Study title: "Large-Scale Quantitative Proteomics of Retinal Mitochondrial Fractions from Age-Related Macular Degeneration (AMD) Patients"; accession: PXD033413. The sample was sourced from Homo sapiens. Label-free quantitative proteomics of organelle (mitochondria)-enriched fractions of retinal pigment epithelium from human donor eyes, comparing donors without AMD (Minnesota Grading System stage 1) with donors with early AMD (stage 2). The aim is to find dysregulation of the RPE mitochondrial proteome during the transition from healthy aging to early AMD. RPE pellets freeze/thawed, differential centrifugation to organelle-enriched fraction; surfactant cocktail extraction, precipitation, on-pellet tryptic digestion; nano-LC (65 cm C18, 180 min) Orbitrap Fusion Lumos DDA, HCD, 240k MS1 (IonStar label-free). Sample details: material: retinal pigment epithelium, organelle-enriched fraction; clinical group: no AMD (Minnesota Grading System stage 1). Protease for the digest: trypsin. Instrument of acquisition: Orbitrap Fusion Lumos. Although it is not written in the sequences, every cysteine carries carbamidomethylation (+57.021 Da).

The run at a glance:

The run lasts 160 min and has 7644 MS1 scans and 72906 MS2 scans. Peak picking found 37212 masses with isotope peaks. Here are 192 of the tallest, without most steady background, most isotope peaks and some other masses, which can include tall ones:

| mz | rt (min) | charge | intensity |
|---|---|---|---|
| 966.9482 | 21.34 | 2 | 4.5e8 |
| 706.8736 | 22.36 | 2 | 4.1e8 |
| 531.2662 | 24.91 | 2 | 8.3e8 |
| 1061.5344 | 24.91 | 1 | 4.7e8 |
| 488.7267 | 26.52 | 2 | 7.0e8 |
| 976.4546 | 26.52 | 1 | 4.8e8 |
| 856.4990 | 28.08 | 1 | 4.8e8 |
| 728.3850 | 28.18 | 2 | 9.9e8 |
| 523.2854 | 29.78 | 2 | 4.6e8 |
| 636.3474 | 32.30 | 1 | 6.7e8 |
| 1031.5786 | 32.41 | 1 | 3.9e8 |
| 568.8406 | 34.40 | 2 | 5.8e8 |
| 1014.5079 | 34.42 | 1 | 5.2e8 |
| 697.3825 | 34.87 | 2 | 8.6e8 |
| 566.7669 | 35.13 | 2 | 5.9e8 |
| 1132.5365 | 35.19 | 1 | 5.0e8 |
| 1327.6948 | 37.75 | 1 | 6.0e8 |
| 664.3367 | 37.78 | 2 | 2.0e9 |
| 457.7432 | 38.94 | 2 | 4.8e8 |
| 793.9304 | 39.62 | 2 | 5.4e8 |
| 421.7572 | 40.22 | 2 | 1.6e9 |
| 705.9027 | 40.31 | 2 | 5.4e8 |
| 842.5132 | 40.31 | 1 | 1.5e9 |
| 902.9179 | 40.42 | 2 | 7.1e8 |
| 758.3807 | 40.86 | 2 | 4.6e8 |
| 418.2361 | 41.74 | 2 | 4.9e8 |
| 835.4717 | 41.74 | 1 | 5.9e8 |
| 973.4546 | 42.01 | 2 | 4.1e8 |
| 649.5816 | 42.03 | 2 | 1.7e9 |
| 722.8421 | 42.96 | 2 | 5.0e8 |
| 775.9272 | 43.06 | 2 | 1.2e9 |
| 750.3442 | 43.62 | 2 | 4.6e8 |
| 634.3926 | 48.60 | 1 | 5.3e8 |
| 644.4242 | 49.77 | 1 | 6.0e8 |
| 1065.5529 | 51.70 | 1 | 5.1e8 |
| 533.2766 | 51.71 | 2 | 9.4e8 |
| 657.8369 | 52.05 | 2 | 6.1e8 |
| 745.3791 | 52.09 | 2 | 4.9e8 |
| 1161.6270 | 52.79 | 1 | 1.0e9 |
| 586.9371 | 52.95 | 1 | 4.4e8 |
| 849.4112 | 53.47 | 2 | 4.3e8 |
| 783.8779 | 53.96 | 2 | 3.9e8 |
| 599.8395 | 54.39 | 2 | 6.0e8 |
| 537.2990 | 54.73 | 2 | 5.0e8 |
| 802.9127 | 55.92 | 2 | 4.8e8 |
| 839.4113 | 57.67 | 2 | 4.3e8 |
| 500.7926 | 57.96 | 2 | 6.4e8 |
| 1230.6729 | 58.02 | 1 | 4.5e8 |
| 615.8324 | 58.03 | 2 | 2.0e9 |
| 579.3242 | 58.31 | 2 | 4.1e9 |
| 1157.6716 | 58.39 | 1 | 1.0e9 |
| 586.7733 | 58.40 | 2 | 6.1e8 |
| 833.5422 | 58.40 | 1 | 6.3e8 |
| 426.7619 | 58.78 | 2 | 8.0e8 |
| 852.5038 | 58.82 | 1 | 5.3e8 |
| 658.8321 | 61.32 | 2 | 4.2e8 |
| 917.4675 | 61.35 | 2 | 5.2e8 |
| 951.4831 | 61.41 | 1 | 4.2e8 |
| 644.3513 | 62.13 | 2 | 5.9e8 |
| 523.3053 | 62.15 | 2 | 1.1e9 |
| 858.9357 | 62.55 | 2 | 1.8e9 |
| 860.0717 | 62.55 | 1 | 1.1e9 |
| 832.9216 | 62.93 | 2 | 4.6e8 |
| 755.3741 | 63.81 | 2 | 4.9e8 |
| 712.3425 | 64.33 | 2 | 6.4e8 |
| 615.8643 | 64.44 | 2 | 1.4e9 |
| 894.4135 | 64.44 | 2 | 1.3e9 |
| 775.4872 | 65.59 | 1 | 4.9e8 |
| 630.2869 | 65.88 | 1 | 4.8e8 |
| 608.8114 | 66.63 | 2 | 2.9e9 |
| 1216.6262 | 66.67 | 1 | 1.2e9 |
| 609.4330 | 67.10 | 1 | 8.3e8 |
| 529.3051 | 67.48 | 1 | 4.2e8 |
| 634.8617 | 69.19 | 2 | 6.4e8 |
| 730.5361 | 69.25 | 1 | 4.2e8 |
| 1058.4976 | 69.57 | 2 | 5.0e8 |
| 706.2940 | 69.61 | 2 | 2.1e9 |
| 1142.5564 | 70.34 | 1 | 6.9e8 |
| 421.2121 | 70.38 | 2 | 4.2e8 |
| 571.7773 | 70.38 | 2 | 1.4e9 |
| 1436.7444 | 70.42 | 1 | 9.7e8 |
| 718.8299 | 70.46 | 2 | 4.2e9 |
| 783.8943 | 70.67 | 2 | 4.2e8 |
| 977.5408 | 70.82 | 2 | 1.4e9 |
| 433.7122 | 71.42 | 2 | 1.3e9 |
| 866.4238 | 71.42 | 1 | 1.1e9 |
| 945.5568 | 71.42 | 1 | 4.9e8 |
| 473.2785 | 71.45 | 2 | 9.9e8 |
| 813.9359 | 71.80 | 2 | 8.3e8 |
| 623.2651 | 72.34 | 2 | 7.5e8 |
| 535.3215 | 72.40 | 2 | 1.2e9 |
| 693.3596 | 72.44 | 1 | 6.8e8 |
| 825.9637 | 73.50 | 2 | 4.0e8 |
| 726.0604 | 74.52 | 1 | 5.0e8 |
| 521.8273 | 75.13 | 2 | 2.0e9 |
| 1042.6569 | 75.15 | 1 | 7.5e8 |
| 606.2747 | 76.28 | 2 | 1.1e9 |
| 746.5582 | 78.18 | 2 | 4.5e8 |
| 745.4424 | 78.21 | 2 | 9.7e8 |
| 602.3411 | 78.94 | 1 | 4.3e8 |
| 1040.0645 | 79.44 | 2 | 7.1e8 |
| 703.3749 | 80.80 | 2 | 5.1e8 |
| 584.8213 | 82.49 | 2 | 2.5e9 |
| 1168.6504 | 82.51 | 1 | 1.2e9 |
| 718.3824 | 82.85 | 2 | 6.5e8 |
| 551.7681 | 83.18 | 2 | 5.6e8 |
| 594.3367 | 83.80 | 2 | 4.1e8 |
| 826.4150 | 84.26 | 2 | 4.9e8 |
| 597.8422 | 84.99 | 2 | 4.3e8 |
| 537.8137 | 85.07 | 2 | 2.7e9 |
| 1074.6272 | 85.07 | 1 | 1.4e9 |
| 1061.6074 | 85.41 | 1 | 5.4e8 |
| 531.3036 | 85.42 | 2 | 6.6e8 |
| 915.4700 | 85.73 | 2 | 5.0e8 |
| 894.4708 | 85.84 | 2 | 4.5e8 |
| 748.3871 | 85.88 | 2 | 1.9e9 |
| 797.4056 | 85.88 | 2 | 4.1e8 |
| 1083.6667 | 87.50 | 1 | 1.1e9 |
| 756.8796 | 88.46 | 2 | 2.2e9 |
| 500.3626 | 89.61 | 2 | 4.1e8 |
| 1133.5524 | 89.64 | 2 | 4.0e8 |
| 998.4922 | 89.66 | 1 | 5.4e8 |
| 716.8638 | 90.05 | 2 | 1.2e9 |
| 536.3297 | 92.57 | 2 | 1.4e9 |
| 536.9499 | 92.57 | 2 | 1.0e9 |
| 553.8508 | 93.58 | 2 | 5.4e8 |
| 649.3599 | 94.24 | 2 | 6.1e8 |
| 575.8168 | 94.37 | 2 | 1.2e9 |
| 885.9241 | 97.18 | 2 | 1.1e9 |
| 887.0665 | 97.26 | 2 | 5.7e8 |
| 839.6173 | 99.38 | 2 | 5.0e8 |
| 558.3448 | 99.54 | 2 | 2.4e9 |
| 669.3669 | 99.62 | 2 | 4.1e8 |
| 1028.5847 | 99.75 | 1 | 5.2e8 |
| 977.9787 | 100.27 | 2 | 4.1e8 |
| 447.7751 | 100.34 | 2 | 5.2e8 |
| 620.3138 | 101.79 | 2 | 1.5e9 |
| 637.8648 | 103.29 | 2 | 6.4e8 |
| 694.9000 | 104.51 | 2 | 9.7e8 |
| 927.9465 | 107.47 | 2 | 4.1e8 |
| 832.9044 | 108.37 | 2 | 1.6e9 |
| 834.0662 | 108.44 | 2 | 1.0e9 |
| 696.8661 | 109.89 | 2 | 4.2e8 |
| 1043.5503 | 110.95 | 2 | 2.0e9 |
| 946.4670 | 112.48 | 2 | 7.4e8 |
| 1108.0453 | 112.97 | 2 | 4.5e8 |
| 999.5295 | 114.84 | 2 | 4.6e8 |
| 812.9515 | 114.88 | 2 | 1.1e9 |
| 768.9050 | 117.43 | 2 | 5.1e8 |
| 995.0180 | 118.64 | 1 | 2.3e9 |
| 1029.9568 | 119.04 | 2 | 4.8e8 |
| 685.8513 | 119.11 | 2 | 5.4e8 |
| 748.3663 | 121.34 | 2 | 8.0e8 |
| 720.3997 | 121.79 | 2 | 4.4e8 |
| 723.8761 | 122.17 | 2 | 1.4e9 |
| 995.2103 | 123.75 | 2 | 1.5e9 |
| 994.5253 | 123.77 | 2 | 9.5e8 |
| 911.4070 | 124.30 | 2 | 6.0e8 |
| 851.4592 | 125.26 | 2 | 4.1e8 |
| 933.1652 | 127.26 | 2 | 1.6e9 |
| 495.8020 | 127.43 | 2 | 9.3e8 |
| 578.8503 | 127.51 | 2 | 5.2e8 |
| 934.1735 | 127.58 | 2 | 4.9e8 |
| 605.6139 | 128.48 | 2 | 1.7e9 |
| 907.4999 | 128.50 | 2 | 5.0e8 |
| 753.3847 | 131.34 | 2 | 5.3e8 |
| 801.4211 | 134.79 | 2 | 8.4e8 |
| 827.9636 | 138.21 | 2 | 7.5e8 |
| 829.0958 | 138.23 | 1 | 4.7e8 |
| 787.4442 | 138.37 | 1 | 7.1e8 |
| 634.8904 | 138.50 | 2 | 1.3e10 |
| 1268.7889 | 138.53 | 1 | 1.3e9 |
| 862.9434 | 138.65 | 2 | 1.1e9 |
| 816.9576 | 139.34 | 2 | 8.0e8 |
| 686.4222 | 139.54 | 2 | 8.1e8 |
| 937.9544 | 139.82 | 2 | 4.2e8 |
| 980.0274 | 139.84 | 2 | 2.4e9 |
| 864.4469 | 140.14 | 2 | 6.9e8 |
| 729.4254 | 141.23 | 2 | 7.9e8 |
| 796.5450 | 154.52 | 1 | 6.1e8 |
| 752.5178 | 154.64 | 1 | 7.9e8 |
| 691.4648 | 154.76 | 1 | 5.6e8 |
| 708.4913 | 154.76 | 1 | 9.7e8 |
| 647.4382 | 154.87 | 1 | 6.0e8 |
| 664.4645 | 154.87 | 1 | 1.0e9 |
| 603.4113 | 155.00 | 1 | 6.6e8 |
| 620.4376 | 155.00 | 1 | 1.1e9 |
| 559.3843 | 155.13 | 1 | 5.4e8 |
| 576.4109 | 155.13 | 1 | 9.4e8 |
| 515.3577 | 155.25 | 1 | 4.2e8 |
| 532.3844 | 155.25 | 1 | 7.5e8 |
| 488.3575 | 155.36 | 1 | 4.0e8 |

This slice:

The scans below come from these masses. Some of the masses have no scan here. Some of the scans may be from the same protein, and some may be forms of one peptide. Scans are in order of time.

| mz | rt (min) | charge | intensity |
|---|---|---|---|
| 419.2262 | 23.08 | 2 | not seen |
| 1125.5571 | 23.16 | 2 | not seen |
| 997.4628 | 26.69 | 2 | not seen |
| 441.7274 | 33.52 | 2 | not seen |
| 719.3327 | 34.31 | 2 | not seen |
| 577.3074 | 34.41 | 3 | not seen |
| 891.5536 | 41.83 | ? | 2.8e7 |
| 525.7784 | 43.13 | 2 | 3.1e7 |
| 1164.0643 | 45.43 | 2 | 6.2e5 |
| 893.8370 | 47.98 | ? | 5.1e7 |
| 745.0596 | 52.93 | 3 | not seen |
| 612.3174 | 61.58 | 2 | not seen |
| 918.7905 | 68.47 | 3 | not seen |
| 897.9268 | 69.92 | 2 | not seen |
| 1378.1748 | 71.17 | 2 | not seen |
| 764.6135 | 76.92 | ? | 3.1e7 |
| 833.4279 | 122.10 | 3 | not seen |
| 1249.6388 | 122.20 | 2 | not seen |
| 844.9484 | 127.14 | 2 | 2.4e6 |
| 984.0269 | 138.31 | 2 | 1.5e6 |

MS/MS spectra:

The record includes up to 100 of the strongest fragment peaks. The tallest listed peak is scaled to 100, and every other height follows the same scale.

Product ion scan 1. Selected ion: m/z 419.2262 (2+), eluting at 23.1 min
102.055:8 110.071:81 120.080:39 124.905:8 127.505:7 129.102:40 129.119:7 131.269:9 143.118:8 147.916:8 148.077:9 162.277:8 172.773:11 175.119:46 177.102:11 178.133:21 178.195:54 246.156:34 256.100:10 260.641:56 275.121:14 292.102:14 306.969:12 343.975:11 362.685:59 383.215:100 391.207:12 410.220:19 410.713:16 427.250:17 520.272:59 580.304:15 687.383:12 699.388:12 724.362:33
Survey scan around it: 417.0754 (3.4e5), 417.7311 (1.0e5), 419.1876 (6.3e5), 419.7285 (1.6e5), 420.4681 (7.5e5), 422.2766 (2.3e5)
Candidate: LGFHHAR
Est. probability: 99%
Protein: Bridge-like lipid transfer protein family member 1 (BLTP1, Q2LD37)
What each peak is: imm. H at 110.071; imm. F at 120.080; a2 at 143.118; y1 at 175.119; y2 at 246.156; y4++ at 260.641; y6++ at 362.685; y3 at 383.215; parent-H2O++ at 410.220; parent-NH3++ at 410.713; y4 at 520.272; y6 at 724.362

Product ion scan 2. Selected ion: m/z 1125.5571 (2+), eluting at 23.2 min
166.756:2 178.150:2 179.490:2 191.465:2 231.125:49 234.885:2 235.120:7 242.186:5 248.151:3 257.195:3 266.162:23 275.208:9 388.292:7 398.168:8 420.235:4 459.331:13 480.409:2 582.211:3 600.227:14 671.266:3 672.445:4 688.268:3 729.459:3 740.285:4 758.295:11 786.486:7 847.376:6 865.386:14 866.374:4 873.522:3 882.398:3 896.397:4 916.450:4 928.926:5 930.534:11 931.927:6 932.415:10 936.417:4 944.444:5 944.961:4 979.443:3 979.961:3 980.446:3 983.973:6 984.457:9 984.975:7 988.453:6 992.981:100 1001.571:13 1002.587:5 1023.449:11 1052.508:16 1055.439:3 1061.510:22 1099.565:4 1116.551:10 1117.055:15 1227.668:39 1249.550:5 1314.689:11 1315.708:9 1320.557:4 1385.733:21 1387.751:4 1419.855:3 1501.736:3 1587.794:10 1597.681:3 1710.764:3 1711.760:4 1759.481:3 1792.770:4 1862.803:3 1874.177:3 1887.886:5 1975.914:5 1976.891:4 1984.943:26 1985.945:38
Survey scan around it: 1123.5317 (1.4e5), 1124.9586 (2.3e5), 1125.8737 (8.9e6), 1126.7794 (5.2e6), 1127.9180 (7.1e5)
Candidate: KHPGGGESDASPEAGSGGGGVALKK
Est. probability: 99%
Protein: Large neutral amino acids transporter small subunit 2 (SLC7A8, Q9UHI5)
What each peak is: int. HP at 235.120; int. LK at 242.186; b2-H2O at 248.151; y2-H2O at 257.195; b2 at 266.162; y2 at 275.208; y3 at 388.292; int. PGGGE at 398.168; b4 at 420.235; y4 at 459.331; y7 at 672.445; y8 at 729.459; y9 at 786.486; b9-H2O at 847.376; b9 at 865.386; y10 at 873.522; b21++ at 896.397; y11 at 930.534; b22++ at 931.927; b10 at 936.417; y22++ at 944.444; b23-H2O++ at 979.443; b23-NH3++ at 979.961; y23-H2O++ at 983.973; y23-NH3++ at 984.457; b23++ at 988.453; y23++ at 992.981; y12 at 1001.571; b11 at 1023.449; b24++ at 1052.508; y24++ at 1061.510; parent-H2O++ at 1116.551; parent-NH3++ at 1117.055; y14 at 1227.668; b13 at 1249.550; y15 at 1314.689; b14 at 1320.557; y16 at 1385.733; y18 at 1587.794; b22 at 1862.803; y22 at 1887.886; b23 at 1975.914; y23 at 1984.943; y23 isotope at 1985.945

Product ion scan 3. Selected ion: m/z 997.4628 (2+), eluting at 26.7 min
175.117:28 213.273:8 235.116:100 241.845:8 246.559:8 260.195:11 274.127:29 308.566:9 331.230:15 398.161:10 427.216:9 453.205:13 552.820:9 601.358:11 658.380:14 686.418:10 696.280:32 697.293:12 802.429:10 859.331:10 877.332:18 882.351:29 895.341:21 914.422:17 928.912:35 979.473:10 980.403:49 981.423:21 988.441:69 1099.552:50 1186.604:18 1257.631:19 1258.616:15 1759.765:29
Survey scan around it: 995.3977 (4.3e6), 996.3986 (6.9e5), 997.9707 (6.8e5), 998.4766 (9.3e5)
Candidate: HPGGGESDASPEAGSGGGGVALK
Est. probability: 90%
Protein: Large neutral amino acids transporter small subunit 2 (SLC7A8, Q9UHI5)
What each peak is: b2 at 235.116; y2 at 260.195; b3-H2O at 274.127; y3 at 331.230; int. PGGGE at 398.161; y7 at 601.358; y8 at 658.380; y10 at 802.429; b10-H2O at 877.332; b10 at 895.341; y22++ at 928.912; parent-H2O++ at 988.441; y13 at 1099.552; y14 at 1186.604; y15 at 1257.631; y21 at 1759.765

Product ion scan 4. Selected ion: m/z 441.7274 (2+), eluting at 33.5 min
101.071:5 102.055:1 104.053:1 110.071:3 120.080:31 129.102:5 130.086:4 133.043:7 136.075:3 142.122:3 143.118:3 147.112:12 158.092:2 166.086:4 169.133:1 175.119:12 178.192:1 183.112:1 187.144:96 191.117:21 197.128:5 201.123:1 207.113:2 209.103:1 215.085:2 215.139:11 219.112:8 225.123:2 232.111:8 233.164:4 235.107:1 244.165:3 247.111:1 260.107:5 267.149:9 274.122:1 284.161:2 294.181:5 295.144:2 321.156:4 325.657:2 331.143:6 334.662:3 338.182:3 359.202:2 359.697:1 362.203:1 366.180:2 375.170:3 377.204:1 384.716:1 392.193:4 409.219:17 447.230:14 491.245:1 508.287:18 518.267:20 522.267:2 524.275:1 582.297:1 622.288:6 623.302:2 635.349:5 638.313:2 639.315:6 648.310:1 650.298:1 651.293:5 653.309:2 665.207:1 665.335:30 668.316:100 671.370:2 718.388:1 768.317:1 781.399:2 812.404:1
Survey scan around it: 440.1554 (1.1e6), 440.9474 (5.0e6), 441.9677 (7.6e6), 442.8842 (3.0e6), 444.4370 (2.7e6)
Candidate: TICVAYR
Est. probability: 99%
Protein: Plasma membrane calcium-transporting ATPase 2 (ATP2B2, Q01814)
What each peak is: imm. C(cam) at 133.043; imm. Y at 136.075; y1-NH3 at 158.092; y1 at 175.119; a2 at 187.144; b2-H2O at 197.128; int. AY-CO at 207.113; b2 at 215.139; int. CV-CO at 232.111; int. AY at 235.107; int. CV at 260.107; int. IC at 274.122; y2-NH3 at 321.156; int. CVA at 331.143; y5++ at 334.662; y2 at 338.182; b3 at 375.170; y3-NH3 at 392.193; y3 at 409.219; y4 at 508.287; y5-NH3 at 651.293; y5 at 668.316; y6 at 781.399
Likely also present: AFFAGSQR (2+, m/z 442.22): b2 at 219.112; b3 at 366.180; y4 at 447.230; y5 at 518.267; y6 at 665.335; y7 at 812.404

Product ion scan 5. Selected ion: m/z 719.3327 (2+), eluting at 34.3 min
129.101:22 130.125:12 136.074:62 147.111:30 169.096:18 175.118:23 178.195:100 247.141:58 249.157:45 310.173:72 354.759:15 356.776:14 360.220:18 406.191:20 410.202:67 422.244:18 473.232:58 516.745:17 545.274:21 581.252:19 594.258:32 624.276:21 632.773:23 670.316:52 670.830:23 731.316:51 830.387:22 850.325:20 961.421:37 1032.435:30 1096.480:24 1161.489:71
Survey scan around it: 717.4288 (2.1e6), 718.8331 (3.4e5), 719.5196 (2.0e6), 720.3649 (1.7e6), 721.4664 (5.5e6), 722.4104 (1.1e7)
Candidate: YIEAMVHCASTR
Est. probability: 99%
Protein: Bridge-like lipid transfer protein family member 1 (BLTP1, Q2LD37)
What each peak is: imm. Y at 136.074; y1 at 175.118; a2 at 249.157; b3 at 406.191; y10++ at 581.252; y5 at 594.258; y6 at 731.316; y7 at 830.387; y8 at 961.421; y10 at 1161.489

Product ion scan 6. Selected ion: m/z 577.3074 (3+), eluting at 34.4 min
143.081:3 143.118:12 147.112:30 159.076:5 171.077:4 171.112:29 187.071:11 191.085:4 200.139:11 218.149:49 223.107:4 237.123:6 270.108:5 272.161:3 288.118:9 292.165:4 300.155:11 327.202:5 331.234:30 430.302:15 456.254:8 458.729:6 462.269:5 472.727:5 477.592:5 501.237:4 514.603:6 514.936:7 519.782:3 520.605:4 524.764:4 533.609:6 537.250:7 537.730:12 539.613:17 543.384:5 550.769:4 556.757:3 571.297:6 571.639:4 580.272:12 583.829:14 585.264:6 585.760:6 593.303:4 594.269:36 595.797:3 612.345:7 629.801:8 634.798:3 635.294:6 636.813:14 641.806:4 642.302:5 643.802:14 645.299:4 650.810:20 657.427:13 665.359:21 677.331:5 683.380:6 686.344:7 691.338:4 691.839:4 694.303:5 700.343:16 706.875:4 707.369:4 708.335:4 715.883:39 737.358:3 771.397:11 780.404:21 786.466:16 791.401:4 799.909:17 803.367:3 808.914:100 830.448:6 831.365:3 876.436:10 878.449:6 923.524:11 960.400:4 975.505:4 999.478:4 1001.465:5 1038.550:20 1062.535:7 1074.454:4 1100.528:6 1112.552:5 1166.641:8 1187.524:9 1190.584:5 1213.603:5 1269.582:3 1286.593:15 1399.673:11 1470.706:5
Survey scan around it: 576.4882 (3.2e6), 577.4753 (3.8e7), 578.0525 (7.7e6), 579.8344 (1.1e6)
Candidate: LGETYKDHENIVIAK
Est. probability: 99%
Protein: Protein disulfide-isomerase (P4HB, P07237)
What each peak is: a2 at 143.118; y1 at 147.112; int. GE-CO at 159.076; b2 at 171.112; int. GE at 187.071; y2-H2O at 200.139; y2 at 218.149; int. GET-H2O at 270.108; a3 at 272.161; int. GET at 288.118; int. YK at 292.165; b3 at 300.155; int. NIV at 327.202; y3 at 331.234; y4 at 430.302; y8++ at 462.269; b8++ at 472.727; y12+++ at 477.592; y9++ at 519.782; y13+++ at 520.605; b9++ at 537.250; y14+++ at 539.613; y5 at 543.384; parent-H2O+++ at 571.297; parent-NH3+++ at 571.639; y10++ at 583.829; b10-H2O++ at 585.264; b10-NH3++ at 585.760; b10++ at 594.269; b11-H2O++ at 641.806; b11-NH3++ at 642.302; b11++ at 650.810; y6 at 657.427; y11++ at 665.359; b12-H2O++ at 691.338; b12-NH3++ at 691.839; b12++ at 700.343; y12-H2O++ at 706.875; y12-NH3++ at 707.369; y12++ at 715.883; y13-H2O++ at 771.397; y13++ at 780.404; y7 at 786.466; y14-H2O++ at 799.909; y14++ at 808.914; y8 at 923.524; y9 at 1038.550; y10 at 1166.641; b10 at 1187.524; b12 at 1399.673

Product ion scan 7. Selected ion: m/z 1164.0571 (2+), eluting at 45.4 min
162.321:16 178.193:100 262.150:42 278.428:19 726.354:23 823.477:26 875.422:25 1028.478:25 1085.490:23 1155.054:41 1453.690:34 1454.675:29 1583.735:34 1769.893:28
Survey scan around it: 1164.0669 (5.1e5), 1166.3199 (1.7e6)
Candidate: GSIYHSVEGPLTGHGESIQDSR picked at isotope +1
Est. probability: 60%
Protein: Bridge-like lipid transfer protein family member 1 (BLTP1, Q2LD37), if the peptide is right
What each peak is: y2 at 262.150; b7-H2O at 726.354; y9 at 1028.478; y10 at 1085.490; parent-NH3++ at 1155.054; y14 at 1453.690

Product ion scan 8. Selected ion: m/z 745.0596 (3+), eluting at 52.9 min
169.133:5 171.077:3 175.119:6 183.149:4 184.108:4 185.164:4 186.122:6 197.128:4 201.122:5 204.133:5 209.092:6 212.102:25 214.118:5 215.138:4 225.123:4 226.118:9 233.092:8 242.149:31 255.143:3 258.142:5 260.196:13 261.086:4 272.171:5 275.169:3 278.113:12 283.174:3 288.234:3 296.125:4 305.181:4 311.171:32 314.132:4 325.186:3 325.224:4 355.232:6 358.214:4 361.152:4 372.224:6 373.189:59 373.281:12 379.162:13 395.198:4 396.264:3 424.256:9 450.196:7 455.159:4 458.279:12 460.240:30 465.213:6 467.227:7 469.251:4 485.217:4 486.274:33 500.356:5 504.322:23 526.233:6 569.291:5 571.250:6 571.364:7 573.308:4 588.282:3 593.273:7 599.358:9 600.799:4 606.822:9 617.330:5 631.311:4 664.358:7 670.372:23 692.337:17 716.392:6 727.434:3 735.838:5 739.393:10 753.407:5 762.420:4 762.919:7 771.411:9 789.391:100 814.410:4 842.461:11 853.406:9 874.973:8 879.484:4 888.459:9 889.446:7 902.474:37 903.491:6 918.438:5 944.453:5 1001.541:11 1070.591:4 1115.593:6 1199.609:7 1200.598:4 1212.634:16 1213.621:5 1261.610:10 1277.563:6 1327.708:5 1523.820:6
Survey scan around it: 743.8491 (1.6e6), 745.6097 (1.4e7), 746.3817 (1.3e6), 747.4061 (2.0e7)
Candidate: QPSTAPQPVKEDIATPLPSEK
Est. probability: 99%
Protein: Bridge-like lipid transfer protein family member 1 (BLTP1, Q2LD37)
What each peak is: b2-NH3 at 209.092; b2 at 226.118; y2-H2O at 258.142; b3-NH3 at 296.125; int. PSE at 314.132; int. QPV at 325.186; int. PVK at 325.224; y4 at 460.240; b5-H2O at 467.227; int. PVKED at 569.291; b11-H2O++ at 573.308; b12-NH3++ at 631.311; y12++ at 664.358; y6 at 670.372; b7-H2O at 692.337; parent-NH3+++ at 739.393; y7-H2O at 753.407; y14++ at 762.420; y14++ isotope at 762.919; b8-H2O at 789.391; y8 at 842.461; y16++ at 874.973; b9-H2O at 888.459; b9-NH3 at 889.446; y11 at 1199.609; b12-NH3 at 1261.610; y12 at 1327.708; y14 at 1523.820

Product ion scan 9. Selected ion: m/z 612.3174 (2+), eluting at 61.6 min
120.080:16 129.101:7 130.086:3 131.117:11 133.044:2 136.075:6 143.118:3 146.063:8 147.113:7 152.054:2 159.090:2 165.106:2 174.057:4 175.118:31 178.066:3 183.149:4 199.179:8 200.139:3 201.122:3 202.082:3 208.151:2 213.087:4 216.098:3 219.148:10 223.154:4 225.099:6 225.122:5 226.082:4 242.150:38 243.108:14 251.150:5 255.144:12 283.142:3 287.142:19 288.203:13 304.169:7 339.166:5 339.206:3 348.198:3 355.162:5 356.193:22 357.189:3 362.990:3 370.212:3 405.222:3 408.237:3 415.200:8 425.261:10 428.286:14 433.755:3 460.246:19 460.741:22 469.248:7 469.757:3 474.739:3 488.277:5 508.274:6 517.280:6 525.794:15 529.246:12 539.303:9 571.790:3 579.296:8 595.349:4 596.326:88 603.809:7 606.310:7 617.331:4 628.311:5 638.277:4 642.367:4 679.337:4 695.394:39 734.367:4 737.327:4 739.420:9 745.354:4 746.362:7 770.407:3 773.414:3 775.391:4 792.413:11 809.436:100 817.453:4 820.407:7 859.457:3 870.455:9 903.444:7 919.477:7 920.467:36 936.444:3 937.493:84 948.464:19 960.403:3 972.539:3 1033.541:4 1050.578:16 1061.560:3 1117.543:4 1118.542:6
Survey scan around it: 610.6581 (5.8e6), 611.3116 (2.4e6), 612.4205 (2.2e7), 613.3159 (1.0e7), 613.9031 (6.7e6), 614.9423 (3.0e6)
Candidate: [Acetyl]-MIQNVGNHLR
Est. probability: 99%
Protein: Acyl-coenzyme A thioesterase 11 (ACOT11, Q8WXI4)
What each peak is: a1 at 146.063; b1 at 174.057; y1 at 175.118; int. HL-CO at 223.154; int. IQ at 242.150; int. QN at 243.108; int. HL at 251.150; b2 at 287.142; y2 at 288.203; y6++ at 348.198; int. IQN at 356.193; y7++ at 405.222; y3-NH3 at 408.237; b3 at 415.200; y3 at 425.261; y8-NH3++ at 460.741; y8++ at 469.248; y9-NH3++ at 517.280; y9++ at 525.794; b4 at 529.246; y4 at 539.303; y5-NH3 at 579.296; y5 at 596.326; parent-NH3++ at 603.809; b5 at 628.311; y6 at 695.394; y7-NH3 at 792.413; y7 at 809.436; y8-NH3 at 920.467; y8 at 937.493; y9 at 1050.578

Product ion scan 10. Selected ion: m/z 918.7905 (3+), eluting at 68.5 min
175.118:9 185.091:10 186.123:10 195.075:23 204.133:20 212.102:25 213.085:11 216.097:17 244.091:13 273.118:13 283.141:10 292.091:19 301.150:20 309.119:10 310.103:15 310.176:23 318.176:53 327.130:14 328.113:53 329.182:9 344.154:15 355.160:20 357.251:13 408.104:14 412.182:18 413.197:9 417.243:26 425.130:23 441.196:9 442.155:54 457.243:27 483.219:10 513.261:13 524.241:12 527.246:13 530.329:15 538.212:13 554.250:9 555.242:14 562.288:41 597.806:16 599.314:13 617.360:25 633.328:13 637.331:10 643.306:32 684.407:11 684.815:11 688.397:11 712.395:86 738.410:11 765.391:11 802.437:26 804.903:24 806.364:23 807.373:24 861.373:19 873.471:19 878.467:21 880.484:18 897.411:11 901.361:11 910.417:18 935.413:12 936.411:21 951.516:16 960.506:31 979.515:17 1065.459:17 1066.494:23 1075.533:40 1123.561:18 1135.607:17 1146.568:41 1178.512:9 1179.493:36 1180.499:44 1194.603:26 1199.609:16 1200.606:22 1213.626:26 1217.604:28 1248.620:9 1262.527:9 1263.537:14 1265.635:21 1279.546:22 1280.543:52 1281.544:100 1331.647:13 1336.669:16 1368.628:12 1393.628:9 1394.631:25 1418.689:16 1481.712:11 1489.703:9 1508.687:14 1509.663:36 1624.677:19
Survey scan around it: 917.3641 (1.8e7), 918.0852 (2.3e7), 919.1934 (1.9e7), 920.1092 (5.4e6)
Candidate: KGDGLQLPAADGAAASNAADSANASLVNGK
Est. probability: 99%
Protein: Plasma membrane calcium-transporting ATPase 2 (ATP2B2, Q01814)
What each peak is: b2 at 186.123; y2 at 204.133; int. ADG at 244.091; int. ASN at 273.118; b3-H2O at 283.141; b3 at 301.150; y3 at 318.176; int. AASN at 344.154; int. PAAD at 355.160; int. PAADG at 412.182; y4 at 417.243; int. PAADGA at 483.219; y5 at 530.329; b12++ at 562.288; b13++ at 597.806; b6 at 599.314; y6 at 617.360; b14++ at 633.328; y7 at 688.397; b7 at 712.395; y8 at 802.437; b18++ at 804.903; y9 at 873.471; b9 at 880.484; b10 at 951.516; y10 at 960.506; y11 at 1075.533; b12 at 1123.561; y12 at 1146.568; b13 at 1194.603; y13 at 1217.604; b14-NH3 at 1248.620; b14 at 1265.635; y14 at 1331.647; b15 at 1336.669; y15 at 1418.689; y16 at 1489.703

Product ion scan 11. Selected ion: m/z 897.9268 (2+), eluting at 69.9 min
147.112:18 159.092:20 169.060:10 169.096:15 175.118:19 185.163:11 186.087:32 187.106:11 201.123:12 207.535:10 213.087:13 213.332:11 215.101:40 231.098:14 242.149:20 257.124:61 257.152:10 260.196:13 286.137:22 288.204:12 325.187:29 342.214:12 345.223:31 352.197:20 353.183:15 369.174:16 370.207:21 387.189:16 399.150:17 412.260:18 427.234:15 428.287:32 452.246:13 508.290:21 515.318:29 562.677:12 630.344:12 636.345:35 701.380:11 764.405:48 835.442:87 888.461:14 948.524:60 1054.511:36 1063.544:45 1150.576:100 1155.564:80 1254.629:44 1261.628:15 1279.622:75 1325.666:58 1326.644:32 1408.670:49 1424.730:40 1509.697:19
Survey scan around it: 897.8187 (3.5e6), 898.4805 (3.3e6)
Candidate: VDATEESDLAQQYGVR[Methyl]
Est. probability: 50%
Protein: Protein disulfide-isomerase (P4HB, P07237), if the peptide is right
What each peak is: a2 at 187.106; int. TE-H2O at 213.087; b2 at 215.101; int. TE at 231.098; int. QQ at 257.124; b3 at 286.137; y2 at 288.204; y3 at 345.223; b4-H2O at 369.174; b4 at 387.189; y4 at 508.290; y5 at 636.345; y6 at 764.405; y7 at 835.442; y8 at 948.524; y9 at 1063.544; y10 at 1150.576; y11-H2O at 1261.628; y11 at 1279.622; y12 at 1408.670; y13 at 1509.697

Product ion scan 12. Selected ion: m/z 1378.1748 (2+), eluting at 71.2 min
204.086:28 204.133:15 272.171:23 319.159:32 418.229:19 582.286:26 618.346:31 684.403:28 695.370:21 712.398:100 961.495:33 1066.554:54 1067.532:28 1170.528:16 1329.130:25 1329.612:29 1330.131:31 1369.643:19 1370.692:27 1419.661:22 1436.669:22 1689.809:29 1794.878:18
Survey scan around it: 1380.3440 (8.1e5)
Compared with scan 10, this peptide measures about 0.99 Da heavier. Shared peaks include scan 10's b7 and y2. Shifted by that mass: that scan's y3 to 319.159, y4 to 418.229, y6 to 618.346, y10 to 961.495, y15 to 1419.661.
Candidate: KGDGLQLPAADGAAASNAADSANASLVN[Deamidated]GK
Est. probability: 90%
Protein: Plasma membrane calcium-transporting ATPase 2 (ATP2B2, Q01814)
What each peak is: y2 at 204.133; y3 at 319.159; y4 at 418.229; b6-NH3 at 582.286; y6 at 618.346; a7 at 684.403; b7-NH3 at 695.370; b7 at 712.398; y10 at 961.495; b11 at 1066.554; y15 at 1419.661; y19 at 1689.809; b20 at 1794.878

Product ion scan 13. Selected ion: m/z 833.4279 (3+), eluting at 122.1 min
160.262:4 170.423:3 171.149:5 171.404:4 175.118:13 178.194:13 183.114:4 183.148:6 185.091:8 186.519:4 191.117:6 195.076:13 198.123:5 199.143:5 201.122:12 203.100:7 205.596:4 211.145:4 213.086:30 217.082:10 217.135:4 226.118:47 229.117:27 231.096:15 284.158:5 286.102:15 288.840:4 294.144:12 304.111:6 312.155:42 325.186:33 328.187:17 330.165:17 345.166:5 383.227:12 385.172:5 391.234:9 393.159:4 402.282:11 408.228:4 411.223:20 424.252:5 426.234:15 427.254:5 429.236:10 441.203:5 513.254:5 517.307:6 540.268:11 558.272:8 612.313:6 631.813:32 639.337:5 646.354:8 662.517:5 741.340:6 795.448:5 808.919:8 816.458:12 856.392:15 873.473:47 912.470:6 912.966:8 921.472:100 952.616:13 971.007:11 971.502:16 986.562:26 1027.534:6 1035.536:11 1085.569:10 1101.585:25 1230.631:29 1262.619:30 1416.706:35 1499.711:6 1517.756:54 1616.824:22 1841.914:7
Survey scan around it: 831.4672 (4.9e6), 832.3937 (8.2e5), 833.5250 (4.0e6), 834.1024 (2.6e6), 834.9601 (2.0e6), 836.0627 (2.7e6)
Candidate: ETVVEVPQVTWEDIGGLEDVKR
Est. probability: 99%
Protein: Transitional endoplasmic reticulum ATPase (VCP, P55072)
What each peak is: int. VV-CO at 171.149; y1 at 175.118; int. TV-H2O at 183.114; int. PQ-CO at 198.123; int. VV at 199.143; int. TV at 201.122; a2 at 203.100; b2-H2O at 213.086; int. PQ at 226.118; int. VE at 229.117; b2 at 231.096; b3-H2O at 312.155; int. VPQ at 325.186; int. VVE at 328.187; b3 at 330.165; y3 at 402.282; b4-H2O at 411.223; int. VPQV at 424.252; int. PQVT at 426.234; int. VVEV at 427.254; b4 at 429.236; y4 at 517.307; b5-H2O at 540.268; b5 at 558.272; int. PQVTW at 612.313; b6-H2O at 639.337; y5 at 646.354; y14++ at 808.919; y7 at 816.458; y8 at 873.473; y16-H2O++ at 912.470; y16-NH3++ at 912.966; y16++ at 921.472; y17++ at 971.007; y17++ isotope at 971.502; y9 at 986.562; y18++ at 1035.536; y10 at 1101.585; y11 at 1230.631; y12 at 1416.706; y13 at 1517.756; y14 at 1616.824; y16 at 1841.914

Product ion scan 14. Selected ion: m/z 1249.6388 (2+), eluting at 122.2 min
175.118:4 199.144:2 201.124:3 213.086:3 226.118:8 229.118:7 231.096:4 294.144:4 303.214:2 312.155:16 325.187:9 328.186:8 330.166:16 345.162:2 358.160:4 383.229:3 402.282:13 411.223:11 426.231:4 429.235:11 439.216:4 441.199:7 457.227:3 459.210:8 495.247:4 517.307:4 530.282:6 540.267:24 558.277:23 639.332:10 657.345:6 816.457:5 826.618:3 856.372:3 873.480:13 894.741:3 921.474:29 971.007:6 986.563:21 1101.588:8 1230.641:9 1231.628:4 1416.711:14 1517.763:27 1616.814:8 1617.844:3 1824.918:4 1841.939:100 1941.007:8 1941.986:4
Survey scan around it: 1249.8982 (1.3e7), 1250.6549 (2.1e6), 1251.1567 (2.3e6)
The same neutral mass as scan 13, at another charge and at about the same time. Shared peaks include that scan's y10, y11, y12, y13, y14, y16, y16++ and y17++.
Candidate: ETVVEVPQVTWEDIGGLEDVKR
Est. probability: 99%
Protein: Transitional endoplasmic reticulum ATPase (VCP, P55072)
What each peak is: y1 at 175.118; int. VV at 199.144; int. TV at 201.124; b2-H2O at 213.086; int. PQ at 226.118; int. VE at 229.118; b2 at 231.096; y2 at 303.214; b3-H2O at 312.155; int. VPQ at 325.187; int. VVE at 328.186; b3 at 330.166; int. EDI at 358.160; y3 at 402.282; b4-H2O at 411.223; b4 at 429.235; int. LEDV at 457.227; y4 at 517.307; a5 at 530.282; b5-H2O at 540.267; b5 at 558.277; b6-H2O at 639.332; b6 at 657.345; y7 at 816.457; y8 at 873.480; y16++ at 921.474; y17++ at 971.007; y9 at 986.563; y10 at 1101.588; y11 at 1230.641; y12 at 1416.711; y13 at 1517.763; y14 at 1616.814; y16-NH3 at 1824.918; y16 at 1841.939; y17 at 1941.007

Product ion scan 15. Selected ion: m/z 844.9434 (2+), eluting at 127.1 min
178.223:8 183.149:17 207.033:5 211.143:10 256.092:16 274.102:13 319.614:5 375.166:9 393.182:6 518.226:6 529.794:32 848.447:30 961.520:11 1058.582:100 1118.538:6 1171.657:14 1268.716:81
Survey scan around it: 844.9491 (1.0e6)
Candidate: DGTFPLPIGESVTVTR
Est. probability: 90%
Protein: Intercellular adhesion molecule 1 (ICAM1, P05362)
What each peak is: int. PL-CO at 183.149; int. PL at 211.143; b3-H2O at 256.092; b3 at 274.102; b5 at 518.226; y10++ at 529.794; y8 at 848.447; y9 at 961.520; y10 at 1058.582; y11 at 1171.657; y12 at 1268.716

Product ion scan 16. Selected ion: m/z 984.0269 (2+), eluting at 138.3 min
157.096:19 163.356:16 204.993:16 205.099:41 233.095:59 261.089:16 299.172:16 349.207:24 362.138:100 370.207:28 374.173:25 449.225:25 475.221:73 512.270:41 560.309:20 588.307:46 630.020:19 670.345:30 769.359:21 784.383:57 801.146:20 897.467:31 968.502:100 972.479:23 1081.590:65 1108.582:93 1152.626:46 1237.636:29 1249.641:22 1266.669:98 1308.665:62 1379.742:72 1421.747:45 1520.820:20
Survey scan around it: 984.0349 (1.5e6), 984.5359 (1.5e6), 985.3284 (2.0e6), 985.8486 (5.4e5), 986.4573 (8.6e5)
Candidate: TMELLINAIAINSAYTTK
Est. probability: 99%
Protein: Plasma membrane calcium-transporting ATPase 2 (ATP2B2, Q01814)
What each peak is: a2 at 205.099; b2 at 233.095; int. ME at 261.089; int. INA at 299.172; y3 at 349.207; b3 at 362.138; int. NAIA at 370.207; int. MEL at 374.173; b4 at 475.221; y4 at 512.270; a5 at 560.309; b5 at 588.307; y6 at 670.345; y7 at 784.383; y8 at 897.467; y9 at 968.502; y10 at 1081.590; y11 at 1152.626; y12-NH3 at 1249.641; y12 at 1266.669; y13 at 1379.742

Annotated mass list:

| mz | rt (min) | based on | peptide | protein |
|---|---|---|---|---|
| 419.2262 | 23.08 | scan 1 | LGFHHAR | BLTP1 |
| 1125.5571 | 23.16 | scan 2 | KHPGGGESDASPEAGSGGGGVALKK | SLC7A8 |
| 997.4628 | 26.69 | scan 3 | HPGGGESDASPEAGSGGGGVALK | SLC7A8 |
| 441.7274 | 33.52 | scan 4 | TICVAYR | ATP2B2 |
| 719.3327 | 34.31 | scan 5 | YIEAMVHCASTR | BLTP1 |
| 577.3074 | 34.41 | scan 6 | LGETYKDHENIVIAK | P4HB |
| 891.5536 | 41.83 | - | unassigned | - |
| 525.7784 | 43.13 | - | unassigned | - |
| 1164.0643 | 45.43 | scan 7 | GSIYHSVEGPLTGHGESIQDSR picked at isotope +1 (uncertain) | BLTP1, if the peptide is right |
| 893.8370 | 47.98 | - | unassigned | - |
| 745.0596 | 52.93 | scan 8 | QPSTAPQPVKEDIATPLPSEK | BLTP1 |
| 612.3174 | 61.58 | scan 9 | [Acetyl]-MIQNVGNHLR | ACOT11 |
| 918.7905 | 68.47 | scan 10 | KGDGLQLPAADGAAASNAADSANASLVNGK | ATP2B2 |
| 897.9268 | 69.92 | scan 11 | VDATEESDLAQQYGVR[Methyl] (uncertain) | P4HB, if the peptide is right |
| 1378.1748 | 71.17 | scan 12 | KGDGLQLPAADGAAASNAADSANASLVN[Deamidated]GK | ATP2B2 |
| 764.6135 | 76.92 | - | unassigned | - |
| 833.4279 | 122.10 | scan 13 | ETVVEVPQVTWEDIGGLEDVKR | VCP |
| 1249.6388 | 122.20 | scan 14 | ETVVEVPQVTWEDIGGLEDVKR | VCP |
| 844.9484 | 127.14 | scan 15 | DGTFPLPIGESVTVTR | ICAM1 |
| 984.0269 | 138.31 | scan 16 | TMELLINAIAINSAYTTK | ATP2B2 |

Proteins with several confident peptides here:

- Scans 1, 5 and 8: 3 peptides of Bridge-like lipid transfer protein family member 1 (BLTP1, Q2LD37). These scans cover residues 1640-1651, 2929-2949 and 4955-4961 of its 5005 residues. Scan 7 may belong here too.
- Scans 2 and 3: 2 peptides of Large neutral amino acids transporter small subunit 2 (SLC7A8, Q9UHI5). These scans cover residues 14-38 of its 535 residues.
- Scans 4, 10, 12 and 16: 3 peptides of Plasma membrane calcium-transporting ATPase 2 (ATP2B2, Q01814). These scans cover residues 306-335, 534-551 and 671-677 of its 1243 residues.